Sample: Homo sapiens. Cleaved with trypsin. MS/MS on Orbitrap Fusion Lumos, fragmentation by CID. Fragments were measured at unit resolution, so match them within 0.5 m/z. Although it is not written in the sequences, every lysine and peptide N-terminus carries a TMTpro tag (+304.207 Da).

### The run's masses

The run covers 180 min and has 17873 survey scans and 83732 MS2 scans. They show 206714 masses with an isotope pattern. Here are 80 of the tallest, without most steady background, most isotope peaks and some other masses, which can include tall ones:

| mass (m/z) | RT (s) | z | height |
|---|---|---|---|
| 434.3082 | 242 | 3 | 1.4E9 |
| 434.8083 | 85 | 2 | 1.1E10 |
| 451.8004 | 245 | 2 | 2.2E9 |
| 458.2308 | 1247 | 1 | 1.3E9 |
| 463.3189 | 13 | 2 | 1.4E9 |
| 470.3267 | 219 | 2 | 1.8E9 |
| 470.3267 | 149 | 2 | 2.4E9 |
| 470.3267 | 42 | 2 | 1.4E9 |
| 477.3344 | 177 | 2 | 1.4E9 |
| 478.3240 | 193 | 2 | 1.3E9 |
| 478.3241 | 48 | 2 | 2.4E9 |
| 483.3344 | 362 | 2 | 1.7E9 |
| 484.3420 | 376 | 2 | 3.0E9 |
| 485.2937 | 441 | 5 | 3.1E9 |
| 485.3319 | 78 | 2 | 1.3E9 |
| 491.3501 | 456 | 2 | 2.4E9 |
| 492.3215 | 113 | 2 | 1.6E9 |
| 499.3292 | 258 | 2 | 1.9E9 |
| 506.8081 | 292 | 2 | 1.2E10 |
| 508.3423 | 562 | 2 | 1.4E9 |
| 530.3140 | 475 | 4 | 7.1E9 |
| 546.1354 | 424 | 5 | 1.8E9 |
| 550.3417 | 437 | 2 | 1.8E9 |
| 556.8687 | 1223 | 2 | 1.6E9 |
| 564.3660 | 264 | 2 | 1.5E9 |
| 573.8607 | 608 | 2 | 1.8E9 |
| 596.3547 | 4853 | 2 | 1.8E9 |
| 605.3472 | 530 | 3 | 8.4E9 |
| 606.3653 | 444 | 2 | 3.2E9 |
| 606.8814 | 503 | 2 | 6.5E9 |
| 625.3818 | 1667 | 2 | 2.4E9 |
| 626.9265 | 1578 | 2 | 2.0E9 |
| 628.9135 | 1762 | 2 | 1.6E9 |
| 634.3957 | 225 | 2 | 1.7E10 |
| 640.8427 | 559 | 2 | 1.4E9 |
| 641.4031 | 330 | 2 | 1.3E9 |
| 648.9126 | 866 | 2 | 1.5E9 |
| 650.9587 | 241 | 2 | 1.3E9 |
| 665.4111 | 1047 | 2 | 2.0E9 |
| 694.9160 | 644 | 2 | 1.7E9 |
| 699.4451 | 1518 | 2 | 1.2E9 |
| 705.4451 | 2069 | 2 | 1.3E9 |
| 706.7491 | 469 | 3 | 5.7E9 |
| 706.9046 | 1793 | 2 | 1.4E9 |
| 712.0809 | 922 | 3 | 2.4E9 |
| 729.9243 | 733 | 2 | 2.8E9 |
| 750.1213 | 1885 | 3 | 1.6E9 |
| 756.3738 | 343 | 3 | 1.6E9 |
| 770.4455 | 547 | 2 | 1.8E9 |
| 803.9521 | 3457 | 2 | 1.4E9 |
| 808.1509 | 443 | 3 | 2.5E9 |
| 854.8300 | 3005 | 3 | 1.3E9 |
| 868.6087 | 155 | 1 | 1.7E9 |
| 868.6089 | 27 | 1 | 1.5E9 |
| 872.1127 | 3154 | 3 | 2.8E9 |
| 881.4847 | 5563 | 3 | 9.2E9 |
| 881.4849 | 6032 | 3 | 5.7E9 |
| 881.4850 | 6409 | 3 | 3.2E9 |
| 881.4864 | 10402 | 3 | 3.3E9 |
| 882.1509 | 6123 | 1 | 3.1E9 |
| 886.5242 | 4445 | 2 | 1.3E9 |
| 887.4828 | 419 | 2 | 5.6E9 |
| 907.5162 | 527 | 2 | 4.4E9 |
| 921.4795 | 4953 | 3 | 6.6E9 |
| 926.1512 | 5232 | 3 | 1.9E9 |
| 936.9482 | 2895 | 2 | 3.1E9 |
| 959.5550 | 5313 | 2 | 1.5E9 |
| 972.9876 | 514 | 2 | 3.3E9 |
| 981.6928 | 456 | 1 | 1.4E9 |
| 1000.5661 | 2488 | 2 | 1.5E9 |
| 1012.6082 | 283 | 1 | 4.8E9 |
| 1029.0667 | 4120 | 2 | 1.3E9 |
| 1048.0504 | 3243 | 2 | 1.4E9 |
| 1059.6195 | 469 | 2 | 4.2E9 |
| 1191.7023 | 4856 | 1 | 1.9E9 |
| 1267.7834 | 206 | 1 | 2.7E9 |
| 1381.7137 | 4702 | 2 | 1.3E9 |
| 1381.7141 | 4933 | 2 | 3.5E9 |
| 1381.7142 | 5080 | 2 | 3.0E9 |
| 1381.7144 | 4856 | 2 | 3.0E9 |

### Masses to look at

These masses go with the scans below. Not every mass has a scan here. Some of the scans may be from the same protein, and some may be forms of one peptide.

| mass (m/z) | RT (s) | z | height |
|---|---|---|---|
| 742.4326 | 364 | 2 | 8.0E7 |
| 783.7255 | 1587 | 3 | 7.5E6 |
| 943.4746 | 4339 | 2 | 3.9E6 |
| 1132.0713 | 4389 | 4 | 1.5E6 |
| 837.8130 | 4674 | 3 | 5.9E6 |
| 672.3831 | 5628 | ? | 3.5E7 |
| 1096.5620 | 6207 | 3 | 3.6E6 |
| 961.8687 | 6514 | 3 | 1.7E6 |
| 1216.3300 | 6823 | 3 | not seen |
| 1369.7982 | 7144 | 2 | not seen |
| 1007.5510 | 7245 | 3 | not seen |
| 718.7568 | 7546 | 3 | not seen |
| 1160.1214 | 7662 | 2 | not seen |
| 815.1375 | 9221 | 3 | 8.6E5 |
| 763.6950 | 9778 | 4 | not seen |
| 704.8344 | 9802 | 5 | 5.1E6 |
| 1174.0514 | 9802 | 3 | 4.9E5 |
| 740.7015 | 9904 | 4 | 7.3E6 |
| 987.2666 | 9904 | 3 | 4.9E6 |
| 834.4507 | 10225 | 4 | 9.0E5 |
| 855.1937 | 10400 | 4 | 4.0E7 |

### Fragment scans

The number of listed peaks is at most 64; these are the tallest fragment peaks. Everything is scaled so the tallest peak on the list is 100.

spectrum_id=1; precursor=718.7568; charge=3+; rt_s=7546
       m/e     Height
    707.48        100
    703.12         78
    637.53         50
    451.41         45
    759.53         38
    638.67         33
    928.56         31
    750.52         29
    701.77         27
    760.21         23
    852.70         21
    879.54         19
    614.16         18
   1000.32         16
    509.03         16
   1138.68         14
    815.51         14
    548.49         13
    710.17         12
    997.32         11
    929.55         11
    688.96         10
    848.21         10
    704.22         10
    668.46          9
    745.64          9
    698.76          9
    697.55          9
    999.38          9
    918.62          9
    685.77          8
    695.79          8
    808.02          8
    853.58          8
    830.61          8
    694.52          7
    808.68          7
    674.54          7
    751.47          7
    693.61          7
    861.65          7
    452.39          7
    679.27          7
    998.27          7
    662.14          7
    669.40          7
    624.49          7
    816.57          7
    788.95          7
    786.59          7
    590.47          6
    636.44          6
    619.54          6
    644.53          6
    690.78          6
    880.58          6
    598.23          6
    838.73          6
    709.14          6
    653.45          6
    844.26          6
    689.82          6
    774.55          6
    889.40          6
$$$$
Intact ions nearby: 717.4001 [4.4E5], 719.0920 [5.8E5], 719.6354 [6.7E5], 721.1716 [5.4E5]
Suggested sequence: YSLFLPLHELWK - confident
Explained peaks: 451.41 is y1; 452.39 is y1 isotope; 509.03 is y5²⁺; 614.16 is y7²⁺; 637.53 is y2; 668.46 is b3; 703.12 is b9²⁺; 750.52 is y3; 751.47 is y3 isotope; 759.53 is b10²⁺; 815.51 is b4; 816.57 is b4 isotope; 852.70 is b11²⁺; 879.54 is y4; 880.58 is y4 isotope; 928.56 is b5; 929.55 is b5 isotope; 1138.68 is b7

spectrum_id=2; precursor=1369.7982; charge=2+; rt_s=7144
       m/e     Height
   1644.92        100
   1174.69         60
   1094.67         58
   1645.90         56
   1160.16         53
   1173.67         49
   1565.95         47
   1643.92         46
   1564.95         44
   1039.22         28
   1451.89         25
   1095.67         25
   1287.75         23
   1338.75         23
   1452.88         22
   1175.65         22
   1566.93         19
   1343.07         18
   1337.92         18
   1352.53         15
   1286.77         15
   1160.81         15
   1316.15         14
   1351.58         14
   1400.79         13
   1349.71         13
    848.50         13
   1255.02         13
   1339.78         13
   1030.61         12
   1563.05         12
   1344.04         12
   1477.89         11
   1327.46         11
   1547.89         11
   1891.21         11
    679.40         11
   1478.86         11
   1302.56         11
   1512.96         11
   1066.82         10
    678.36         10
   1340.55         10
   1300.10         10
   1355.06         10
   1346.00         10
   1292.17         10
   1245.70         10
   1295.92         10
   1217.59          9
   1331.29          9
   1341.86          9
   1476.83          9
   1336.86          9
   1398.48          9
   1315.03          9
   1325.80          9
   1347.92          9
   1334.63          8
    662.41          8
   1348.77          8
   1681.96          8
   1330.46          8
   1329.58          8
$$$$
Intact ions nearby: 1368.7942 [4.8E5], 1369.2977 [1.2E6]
Suggested sequence: DLEKPFLLPVEAVYSVPGR at M+1 - probable
Explained peaks: 662.41 is b3; 678.36 is y6; 848.50 is y8; 1094.67 is b4; 1095.67 is b4 isotope; 1160.16 is y18²⁺; 1173.67 is y11; 1174.69 is b5-NH3; 1175.65 is b5-NH3 isotope; 1286.77 is y12; 1338.75 is b6; 1339.78 is b6 isotope; 1451.89 is b7; 1452.88 is b7 isotope; 1547.89 is b8-NH3; 1564.95 is b8; 1565.95 is b8 isotope; 1643.92 is y15; 1644.92 is b9-NH3; 1645.90 is b9-NH3 isotope

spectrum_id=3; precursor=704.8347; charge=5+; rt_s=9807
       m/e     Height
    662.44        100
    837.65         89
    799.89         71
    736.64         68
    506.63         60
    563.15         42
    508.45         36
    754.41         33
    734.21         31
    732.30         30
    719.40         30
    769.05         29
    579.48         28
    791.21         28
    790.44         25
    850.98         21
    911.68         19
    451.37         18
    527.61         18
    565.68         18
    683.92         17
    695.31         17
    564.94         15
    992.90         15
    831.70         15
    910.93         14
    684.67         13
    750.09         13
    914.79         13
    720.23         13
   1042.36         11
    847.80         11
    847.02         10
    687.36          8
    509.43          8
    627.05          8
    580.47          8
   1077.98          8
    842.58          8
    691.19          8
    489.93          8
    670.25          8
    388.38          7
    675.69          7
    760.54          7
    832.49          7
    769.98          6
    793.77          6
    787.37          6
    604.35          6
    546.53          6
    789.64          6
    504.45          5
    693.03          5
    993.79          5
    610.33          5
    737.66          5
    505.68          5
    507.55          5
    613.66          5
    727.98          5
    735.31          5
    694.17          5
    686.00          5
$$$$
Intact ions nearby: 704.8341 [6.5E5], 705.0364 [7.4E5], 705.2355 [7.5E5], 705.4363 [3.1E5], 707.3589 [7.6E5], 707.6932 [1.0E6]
Suggested sequence: KYPIDLAGLLQYVANQLKAGK - confident
Explained peaks: 451.37 is y1; 506.63 is y4²⁺; 508.45 is y2; 509.43 is y2 isotope; 563.15 is y5²⁺; 579.48 is y3; 580.47 is y3 isotope; 613.66 is b5²⁺; 627.05 is y6²⁺; 734.21 is b8²⁺; 769.05 is y9²⁺; 847.02 is b10²⁺; 850.98 is y10²⁺; 914.79 is y11²⁺; 992.90 is b12²⁺; 1042.36 is b13²⁺; 1077.98 is b14²⁺

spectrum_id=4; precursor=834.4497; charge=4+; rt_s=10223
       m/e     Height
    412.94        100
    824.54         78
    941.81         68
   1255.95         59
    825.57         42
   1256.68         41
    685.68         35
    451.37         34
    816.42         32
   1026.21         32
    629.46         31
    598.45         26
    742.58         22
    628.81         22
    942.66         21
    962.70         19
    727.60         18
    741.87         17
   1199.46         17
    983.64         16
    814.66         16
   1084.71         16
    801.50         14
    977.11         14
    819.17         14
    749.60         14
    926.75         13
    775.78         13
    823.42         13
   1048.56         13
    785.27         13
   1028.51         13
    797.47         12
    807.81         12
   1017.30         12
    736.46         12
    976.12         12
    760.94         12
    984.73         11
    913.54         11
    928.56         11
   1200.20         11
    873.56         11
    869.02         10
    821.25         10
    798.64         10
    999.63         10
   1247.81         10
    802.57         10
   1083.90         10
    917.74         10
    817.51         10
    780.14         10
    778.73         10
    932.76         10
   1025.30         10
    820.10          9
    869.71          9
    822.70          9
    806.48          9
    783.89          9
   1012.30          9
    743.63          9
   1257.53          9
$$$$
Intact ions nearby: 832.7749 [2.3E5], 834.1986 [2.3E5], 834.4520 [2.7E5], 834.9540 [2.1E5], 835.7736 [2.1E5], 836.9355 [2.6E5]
Suggested sequence: LFYEAAQELLDGNLSVVDDIPEFK at M+1 - likely / LFYEAAQELLDGN(+0.98)LSVVDDIPEFK - unlikely
Deamidation and a 13C precursor both add about 1 Da.
Explained peaks, taking the likeliest candidate: 412.94 is y4²⁺; 451.37 is y1; 598.45 is y2; 727.60 is y3; 806.48 is y4-H2O; 819.17 is b12-H2O²⁺; 824.54 is y4; 825.57 is y4 isotope; 869.02 is y13²⁺; 926.75 is y14²⁺; 928.56 is b5; 941.81 is b14²⁺; 999.63 is b6; 1255.95 is b20²⁺; 1256.68 is b8; 1257.53 is b8 isotope

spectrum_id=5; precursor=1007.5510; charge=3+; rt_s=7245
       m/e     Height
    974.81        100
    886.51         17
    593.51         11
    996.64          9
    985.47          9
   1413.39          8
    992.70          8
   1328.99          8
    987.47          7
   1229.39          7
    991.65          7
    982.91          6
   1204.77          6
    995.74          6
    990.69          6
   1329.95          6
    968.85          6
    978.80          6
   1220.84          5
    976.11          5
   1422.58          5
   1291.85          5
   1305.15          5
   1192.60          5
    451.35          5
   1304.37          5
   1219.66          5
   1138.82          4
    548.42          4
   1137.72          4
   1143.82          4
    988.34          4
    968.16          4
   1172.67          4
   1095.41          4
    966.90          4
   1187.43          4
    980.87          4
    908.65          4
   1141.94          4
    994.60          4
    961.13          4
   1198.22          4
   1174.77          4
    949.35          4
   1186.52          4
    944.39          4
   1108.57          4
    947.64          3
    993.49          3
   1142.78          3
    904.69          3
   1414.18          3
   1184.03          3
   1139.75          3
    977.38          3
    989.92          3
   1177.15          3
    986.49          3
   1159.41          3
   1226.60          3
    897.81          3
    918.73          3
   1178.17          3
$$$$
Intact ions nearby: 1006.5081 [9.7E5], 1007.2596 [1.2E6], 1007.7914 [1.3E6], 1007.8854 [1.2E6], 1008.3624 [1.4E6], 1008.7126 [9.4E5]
Suggested sequence: unassigned

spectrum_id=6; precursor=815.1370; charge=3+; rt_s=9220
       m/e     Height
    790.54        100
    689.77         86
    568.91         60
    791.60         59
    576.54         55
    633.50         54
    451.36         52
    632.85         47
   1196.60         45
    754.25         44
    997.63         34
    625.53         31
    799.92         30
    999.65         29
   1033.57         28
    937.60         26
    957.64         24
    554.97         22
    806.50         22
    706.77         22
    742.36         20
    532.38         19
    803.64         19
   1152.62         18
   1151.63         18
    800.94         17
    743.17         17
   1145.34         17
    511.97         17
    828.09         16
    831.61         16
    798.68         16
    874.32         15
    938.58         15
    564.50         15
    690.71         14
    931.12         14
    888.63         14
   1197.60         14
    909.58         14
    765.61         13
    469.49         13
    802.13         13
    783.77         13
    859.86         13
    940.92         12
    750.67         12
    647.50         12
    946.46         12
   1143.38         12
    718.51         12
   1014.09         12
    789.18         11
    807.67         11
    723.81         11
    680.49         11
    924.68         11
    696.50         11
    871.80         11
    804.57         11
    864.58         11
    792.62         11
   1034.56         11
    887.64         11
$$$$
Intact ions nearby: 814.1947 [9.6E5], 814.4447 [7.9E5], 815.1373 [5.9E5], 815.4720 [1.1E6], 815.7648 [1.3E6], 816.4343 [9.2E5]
Suggested sequence: VVQDYLEILEFPELK - probable
Explained peaks: 451.36 is y1; 469.49 is y5²⁺; 564.50 is y2; 576.54 is b7²⁺; 632.85 is b8²⁺; 689.77 is b9²⁺; 754.25 is b10²⁺; 790.54 is y4; 791.60 is y4 isotope; 909.58 is b5; 937.60 is y5; 938.58 is y5 isotope; 1151.63 is b7

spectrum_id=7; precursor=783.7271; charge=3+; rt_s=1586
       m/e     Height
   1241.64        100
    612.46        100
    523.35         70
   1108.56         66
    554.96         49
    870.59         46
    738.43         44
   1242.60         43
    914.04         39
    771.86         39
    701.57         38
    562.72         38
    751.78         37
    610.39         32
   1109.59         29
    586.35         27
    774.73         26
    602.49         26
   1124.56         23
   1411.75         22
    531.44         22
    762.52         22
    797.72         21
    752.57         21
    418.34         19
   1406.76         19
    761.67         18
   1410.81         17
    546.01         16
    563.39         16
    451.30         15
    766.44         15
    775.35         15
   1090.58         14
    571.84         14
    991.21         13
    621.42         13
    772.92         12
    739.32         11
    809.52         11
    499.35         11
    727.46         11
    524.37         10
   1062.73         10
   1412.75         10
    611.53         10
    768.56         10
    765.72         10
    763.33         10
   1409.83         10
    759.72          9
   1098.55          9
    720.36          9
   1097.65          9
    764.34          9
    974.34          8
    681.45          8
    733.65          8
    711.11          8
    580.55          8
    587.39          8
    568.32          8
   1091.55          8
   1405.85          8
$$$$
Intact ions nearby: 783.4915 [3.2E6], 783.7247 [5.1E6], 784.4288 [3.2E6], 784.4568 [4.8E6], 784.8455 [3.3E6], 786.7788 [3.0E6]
Suggested sequence: YWEEETVPTTAGASPGPPR - probable
Explained peaks: 523.35 is y5; 524.37 is y5 isotope; 546.01 is y12-H2O²⁺; 554.96 is y12²⁺; 610.39 is y6; 611.53 is y6 isotope; 681.45 is y7; 720.36 is b9²⁺ or y8-H2O; 738.43 is y8; 739.32 is y8 isotope; 809.52 is y9; 870.59 is b13²⁺; 914.04 is b14²⁺; 991.21 is b16²⁺; 1090.58 is y12-H2O; 1108.56 is y12; 1109.59 is y12 isotope; 1124.56 is b6-H2O; 1241.64 is b7; 1242.60 is b7 isotope

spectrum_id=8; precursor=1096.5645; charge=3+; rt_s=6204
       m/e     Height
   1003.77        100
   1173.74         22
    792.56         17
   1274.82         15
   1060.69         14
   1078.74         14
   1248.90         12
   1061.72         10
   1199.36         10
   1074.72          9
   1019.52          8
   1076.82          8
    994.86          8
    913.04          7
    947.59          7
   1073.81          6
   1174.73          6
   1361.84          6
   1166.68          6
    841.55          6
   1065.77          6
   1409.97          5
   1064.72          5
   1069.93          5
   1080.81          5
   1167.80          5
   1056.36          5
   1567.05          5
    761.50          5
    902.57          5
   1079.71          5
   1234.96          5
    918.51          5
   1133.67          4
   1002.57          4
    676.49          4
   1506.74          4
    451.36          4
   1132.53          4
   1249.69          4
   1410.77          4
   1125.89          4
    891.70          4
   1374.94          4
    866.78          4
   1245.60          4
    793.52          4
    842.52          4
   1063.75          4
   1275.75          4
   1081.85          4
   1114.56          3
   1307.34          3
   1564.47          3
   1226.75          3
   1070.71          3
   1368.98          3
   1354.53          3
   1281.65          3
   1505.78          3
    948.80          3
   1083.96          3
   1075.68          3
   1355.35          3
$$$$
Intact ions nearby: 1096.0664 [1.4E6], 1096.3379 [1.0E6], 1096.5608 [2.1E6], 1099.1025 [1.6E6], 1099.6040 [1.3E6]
Suggested sequence: EIEPEPDFILWTGDDTPHVPDEK - probable
Explained peaks: 451.36 is y1; 792.56 is y4; 793.52 is y4 isotope; 902.57 is b5; 1078.74 is y16-H2O²⁺; 1114.56 is b7; 1199.36 is b18²⁺; 1226.75 is y8; 1248.90 is b19²⁺

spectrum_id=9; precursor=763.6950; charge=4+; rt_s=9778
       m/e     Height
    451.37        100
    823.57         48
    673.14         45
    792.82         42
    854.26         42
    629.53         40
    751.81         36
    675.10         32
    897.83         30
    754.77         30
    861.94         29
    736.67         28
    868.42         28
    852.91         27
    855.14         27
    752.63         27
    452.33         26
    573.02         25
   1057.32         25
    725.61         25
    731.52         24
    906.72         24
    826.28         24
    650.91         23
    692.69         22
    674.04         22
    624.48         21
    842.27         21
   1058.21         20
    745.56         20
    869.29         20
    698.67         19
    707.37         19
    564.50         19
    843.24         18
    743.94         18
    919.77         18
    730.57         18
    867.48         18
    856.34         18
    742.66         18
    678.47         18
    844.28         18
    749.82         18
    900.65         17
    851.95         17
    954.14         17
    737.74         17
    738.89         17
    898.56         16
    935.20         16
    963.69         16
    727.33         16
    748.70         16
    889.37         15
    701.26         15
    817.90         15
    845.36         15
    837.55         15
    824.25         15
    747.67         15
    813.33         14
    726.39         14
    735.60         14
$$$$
Suggested sequence: LIAELGQDLSGSITSDLILENIK at M+1 - likely
Explained peaks: 451.37 is y1; 452.33 is y1 isotope; 564.50 is y2; 629.53 is b9²⁺; 673.14 is b10²⁺; 675.10 is y9²⁺; 678.47 is y3; 731.52 is b4; 851.95 is b14²⁺; 854.26 is y13²⁺; 897.83 is y14²⁺; 954.14 is y15²⁺

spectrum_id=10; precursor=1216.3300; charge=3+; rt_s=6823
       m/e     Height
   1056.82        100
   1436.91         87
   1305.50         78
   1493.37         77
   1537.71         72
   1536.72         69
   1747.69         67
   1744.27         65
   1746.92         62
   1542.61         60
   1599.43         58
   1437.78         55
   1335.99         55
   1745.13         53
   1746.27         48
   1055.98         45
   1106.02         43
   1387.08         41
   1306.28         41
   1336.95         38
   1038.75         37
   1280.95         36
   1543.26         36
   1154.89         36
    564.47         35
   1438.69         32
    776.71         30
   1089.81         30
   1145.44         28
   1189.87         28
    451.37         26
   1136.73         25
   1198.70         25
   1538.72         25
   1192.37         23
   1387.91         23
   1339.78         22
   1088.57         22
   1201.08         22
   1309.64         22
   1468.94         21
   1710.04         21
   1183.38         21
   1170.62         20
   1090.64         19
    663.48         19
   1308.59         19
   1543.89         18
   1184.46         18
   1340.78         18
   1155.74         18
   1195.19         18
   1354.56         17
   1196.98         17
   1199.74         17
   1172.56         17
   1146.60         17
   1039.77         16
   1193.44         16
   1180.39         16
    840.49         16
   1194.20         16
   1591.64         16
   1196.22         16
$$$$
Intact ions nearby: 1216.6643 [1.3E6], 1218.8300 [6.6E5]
Suggested sequence: YNEETFGYEVPIKEEGDYVLVLK - confident
Explained peaks: 451.37 is y1; 564.47 is y2; 663.48 is y3; 776.71 is y4; 840.49 is b4; 1038.75 is y6; 1039.77 is y6 isotope; 1055.98 is y13²⁺; 1088.57 is b6; 1106.02 is y14²⁺; 1136.73 is y7-NH3; 1154.89 is b14²⁺; 1170.62 is y15²⁺; 1305.50 is b17²⁺; 1308.59 is b8; 1339.78 is y9; 1340.78 is y9 isotope; 1387.08 is b18²⁺; 1468.94 is y10 or y20²⁺; 1536.72 is b10; 1537.71 is b10 isotope; 1542.61 is b21²⁺; 1746.92 is b12

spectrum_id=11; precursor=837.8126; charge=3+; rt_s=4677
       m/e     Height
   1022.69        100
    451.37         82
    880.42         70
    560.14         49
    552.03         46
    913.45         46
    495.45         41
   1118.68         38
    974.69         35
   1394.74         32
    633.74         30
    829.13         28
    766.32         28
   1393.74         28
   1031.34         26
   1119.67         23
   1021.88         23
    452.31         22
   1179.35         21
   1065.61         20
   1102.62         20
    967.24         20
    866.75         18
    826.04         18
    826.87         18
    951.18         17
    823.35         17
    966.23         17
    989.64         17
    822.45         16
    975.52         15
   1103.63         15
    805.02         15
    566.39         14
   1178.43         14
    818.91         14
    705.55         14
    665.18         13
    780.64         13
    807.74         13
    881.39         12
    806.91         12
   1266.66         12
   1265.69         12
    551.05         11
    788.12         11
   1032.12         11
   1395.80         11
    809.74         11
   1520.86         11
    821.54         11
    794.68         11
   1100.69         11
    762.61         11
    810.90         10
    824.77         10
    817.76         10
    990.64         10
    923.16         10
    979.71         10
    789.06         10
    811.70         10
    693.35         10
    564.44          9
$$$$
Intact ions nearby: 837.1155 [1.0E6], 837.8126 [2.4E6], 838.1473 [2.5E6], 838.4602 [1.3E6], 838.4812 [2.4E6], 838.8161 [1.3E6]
Suggested sequence: SLAEGNLLYQPQLDTLK - confident
Explained peaks: 451.37 is y1; 452.31 is y1 isotope; 495.45 is b7²⁺; 552.03 is b8²⁺; 560.14 is y7²⁺; 564.44 is y2; 705.55 is y9²⁺ or b4; 866.75 is b13²⁺ or y12-H2O²⁺; 974.69 is b15²⁺; 989.64 is b7; 990.64 is b7 isotope; 1031.34 is b16²⁺; 1100.69 is y7-H2O; 1102.62 is b8; 1103.63 is b8 isotope; 1118.68 is y7; 1119.67 is y7 isotope; 1265.69 is b9; 1266.66 is b9 isotope; 1393.74 is b10

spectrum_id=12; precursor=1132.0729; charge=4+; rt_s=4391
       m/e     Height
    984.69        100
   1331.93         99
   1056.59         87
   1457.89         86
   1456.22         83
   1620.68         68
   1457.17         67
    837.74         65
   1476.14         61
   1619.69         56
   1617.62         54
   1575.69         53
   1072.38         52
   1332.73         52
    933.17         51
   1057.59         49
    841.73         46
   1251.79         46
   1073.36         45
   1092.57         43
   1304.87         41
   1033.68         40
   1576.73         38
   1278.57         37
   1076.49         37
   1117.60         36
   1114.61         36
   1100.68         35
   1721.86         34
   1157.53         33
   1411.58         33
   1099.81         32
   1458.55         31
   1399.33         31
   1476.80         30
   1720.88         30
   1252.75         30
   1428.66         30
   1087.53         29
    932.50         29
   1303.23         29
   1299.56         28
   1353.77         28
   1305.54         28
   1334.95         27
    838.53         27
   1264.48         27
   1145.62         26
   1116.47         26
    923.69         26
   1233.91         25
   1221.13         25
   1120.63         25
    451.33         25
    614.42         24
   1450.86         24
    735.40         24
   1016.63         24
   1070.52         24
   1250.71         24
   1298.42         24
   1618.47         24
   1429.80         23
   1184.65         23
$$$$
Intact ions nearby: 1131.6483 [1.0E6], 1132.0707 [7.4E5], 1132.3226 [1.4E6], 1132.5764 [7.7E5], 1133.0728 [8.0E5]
Suggested sequence: SIDDTSNFDEFPESDILKPTVATSNHPETDYK - probable
Explained peaks: 451.33 is y1; 614.42 is y2; 735.40 is b4; 841.73 is y17³⁺; 923.69 is b6 or y14-H2O²⁺; 932.50 is y14²⁺; 1056.59 is y6; 1057.59 is y6 isotope; 1076.49 is y23³⁺; 1114.61 is y24³⁺; 1157.53 is b26³⁺; 1184.65 is b8; 1264.48 is y28³⁺; 1299.56 is b9; 1304.87 is b30³⁺; 1331.93 is b18²⁺; 1353.77 is y19-H2O²⁺; 1428.66 is b10; 1429.80 is b10 isotope; 1476.14 is y21²⁺; 1575.69 is b11; 1576.73 is b11 isotope

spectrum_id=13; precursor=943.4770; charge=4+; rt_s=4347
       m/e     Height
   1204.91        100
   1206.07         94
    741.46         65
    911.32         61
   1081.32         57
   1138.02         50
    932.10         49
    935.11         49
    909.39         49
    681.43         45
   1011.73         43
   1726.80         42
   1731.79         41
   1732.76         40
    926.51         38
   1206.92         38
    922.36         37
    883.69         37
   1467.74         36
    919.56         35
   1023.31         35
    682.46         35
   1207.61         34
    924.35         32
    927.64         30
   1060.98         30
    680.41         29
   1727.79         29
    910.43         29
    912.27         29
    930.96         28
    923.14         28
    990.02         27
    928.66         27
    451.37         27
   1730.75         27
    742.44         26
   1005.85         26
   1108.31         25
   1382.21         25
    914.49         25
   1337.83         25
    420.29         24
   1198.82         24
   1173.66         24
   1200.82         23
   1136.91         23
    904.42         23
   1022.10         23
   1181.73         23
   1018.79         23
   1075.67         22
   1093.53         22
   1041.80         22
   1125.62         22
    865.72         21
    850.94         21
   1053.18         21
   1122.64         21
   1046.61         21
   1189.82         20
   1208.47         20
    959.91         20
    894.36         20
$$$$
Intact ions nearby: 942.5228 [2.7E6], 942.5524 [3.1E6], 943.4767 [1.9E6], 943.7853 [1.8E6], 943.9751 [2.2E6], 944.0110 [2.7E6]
Suggested sequence: none found

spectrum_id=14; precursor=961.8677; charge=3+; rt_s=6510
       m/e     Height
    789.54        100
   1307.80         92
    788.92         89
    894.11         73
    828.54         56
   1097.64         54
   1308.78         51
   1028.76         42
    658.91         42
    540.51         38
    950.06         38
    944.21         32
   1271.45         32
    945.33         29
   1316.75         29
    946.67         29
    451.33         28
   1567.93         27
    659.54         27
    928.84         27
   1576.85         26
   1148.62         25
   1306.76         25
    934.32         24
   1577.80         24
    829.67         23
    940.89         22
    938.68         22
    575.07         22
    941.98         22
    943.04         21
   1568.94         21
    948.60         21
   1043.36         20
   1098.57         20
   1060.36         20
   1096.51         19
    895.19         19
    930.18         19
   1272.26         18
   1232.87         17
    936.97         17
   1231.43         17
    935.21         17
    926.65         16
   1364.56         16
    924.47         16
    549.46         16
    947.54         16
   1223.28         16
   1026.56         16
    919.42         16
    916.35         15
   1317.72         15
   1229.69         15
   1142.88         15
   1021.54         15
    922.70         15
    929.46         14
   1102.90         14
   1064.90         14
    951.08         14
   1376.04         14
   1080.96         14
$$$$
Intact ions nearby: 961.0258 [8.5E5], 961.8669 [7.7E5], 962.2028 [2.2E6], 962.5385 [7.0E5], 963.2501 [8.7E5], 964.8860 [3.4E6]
Suggested sequence: LPELAPTAPLPYPAPEASGPPAVAPR - probable
Explained peaks: 575.07 is y12²⁺; 658.91 is y14²⁺; 788.92 is y16²⁺; 828.54 is b5; 829.67 is b5 isotope; 894.11 is y18²⁺; 929.46 is y19²⁺; 1026.56 is b7; 1028.76 is y21²⁺; 1097.64 is b8; 1098.57 is b8 isotope; 1148.62 is y12; 1271.45 is b23²⁺; 1306.76 is b24²⁺; 1307.80 is b10; 1308.78 is b10 isotope; 1316.75 is y14; 1317.72 is y14 isotope; 1567.93 is b12; 1568.94 is b12 isotope; 1576.85 is y16; 1577.80 is y16 isotope

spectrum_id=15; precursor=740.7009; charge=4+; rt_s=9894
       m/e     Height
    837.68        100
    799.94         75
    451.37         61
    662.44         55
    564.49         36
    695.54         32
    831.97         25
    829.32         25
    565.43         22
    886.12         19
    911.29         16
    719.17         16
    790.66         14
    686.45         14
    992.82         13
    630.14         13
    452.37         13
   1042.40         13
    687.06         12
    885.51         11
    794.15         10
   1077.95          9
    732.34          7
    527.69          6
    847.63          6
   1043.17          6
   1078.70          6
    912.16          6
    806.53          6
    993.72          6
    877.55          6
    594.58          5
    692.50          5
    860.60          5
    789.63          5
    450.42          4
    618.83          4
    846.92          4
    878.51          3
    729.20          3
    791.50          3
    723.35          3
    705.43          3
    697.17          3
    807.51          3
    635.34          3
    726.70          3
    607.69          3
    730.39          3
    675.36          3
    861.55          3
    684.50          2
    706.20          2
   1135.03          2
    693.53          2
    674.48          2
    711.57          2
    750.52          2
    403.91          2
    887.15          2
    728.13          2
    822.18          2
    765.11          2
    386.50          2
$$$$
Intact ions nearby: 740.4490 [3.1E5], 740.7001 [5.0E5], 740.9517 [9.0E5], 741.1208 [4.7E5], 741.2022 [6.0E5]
Against scan 3, the neutral mass is about 560.36 Da lighter. The peaks in common include scan 3's b12²⁺, b13²⁺, b14²⁺ and y1.
Suggested sequence: KYPIDLAGLLQYVANQLK - confident
Explained peaks: 451.37 is y1; 452.37 is y1 isotope; 564.49 is y2; 674.48 is y3-H2O; 692.50 is y3; 693.53 is y3 isotope; 790.66 is b9²⁺; 806.53 is y4; 807.51 is y4 isotope; 877.55 is y5; 878.51 is y5 isotope; 911.29 is b11²⁺; 992.82 is b12²⁺; 1042.40 is b13²⁺; 1077.95 is b14²⁺

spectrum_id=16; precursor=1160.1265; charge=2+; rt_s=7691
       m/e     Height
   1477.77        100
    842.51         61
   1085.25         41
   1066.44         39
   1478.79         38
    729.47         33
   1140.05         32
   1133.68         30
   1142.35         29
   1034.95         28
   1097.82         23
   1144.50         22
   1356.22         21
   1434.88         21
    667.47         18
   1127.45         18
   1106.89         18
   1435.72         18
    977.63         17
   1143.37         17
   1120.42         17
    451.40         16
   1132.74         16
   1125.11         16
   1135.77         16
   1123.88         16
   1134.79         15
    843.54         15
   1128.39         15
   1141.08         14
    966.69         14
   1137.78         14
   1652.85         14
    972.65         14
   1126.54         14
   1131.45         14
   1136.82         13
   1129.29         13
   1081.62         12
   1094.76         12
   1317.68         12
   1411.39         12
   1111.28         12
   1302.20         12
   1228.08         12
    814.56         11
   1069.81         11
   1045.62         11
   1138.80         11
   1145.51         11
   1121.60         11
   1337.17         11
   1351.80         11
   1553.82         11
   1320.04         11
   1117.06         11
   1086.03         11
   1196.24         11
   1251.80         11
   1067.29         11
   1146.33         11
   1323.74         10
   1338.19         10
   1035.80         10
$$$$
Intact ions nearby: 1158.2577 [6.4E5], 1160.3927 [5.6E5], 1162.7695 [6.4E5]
Suggested sequence: YNFIPEVWAEVSEK - confident
Explained peaks: 451.40 is y1; 667.47 is y3; 729.47 is b3; 814.56 is a4; 842.51 is b4; 843.54 is b4 isotope; 966.69 is y6; 1251.80 is y8; 1477.77 is y10; 1478.79 is y10 isotope; 1553.82 is b10; 1652.85 is b11

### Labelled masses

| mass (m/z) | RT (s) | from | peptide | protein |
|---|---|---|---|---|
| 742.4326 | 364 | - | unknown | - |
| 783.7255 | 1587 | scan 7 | YWEEETVPTTAGASPGPPR | WDR46 |
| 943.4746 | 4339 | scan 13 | unknown | - |
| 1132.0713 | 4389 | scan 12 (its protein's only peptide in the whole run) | SIDDTSNFDEFPESDILKPTVATSNHPETDYK | STK38 (rests on one peptide) |
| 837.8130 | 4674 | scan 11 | SLAEGNLLYQPQLDTLK | VPS37B |
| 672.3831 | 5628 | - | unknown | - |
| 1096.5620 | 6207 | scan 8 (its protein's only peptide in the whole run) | EIEPEPDFILWTGDDTPHVPDEK | SMPDL3B (rests on one peptide) |
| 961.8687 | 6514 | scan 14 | LPELAPTAPLPYPAPEASGPPAVAPR | VPS37B |
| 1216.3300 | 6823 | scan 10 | YNEETFGYEVPIKEEGDYVLVLK | MLEC |
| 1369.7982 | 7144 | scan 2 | DLEKPFLLPVEAVYSVPGR at M+1 | TUFM |
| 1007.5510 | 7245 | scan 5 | unknown | - |
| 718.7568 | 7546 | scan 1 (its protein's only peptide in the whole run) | YSLFLPLHELWK | POP4 (rests on one peptide) |
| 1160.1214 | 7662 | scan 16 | YNFIPEVWAEVSEK | CHEK2 |
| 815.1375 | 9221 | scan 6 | VVQDYLEILEFPELK | DIS3L |
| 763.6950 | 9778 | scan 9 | LIAELGQDLSGSITSDLILENIK at M+1 (uncertain) | THOC2, if the peptide is right |
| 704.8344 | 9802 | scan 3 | KYPIDLAGLLQYVANQLKAGK | THOC2 |
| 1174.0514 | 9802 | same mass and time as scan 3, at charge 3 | KYPIDLAGLLQYVANQLKAGK | THOC2 |
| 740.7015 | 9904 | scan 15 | KYPIDLAGLLQYVANQLK | THOC2 |
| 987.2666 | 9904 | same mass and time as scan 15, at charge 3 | KYPIDLAGLLQYVANQLK | THOC2 |
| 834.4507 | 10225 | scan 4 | LFYEAAQELLDGNLSVVDDIPEFK at M+1 (uncertain) | DIS3L |
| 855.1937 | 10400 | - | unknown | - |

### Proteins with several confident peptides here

- Scans 3 and 15: 2 peptides of THO complex subunit 2 (THOC2, Q8NI27). These scans cover residues 652-672 of its 1593 residues. Scan 9 may belong here too.
- Scans 4 and 6: 2 peptides of DIS3-like exonuclease 1 (DIS3L, Q8TF46). These scans cover residues 65-79 and 588-611 of its 1054 residues.
- Scans 11 and 14: 2 peptides of Vacuolar protein sorting-associated protein 37B (VPS37B, Q9H9H4). These scans cover residues 54-70 and 180-205 of its 285 residues.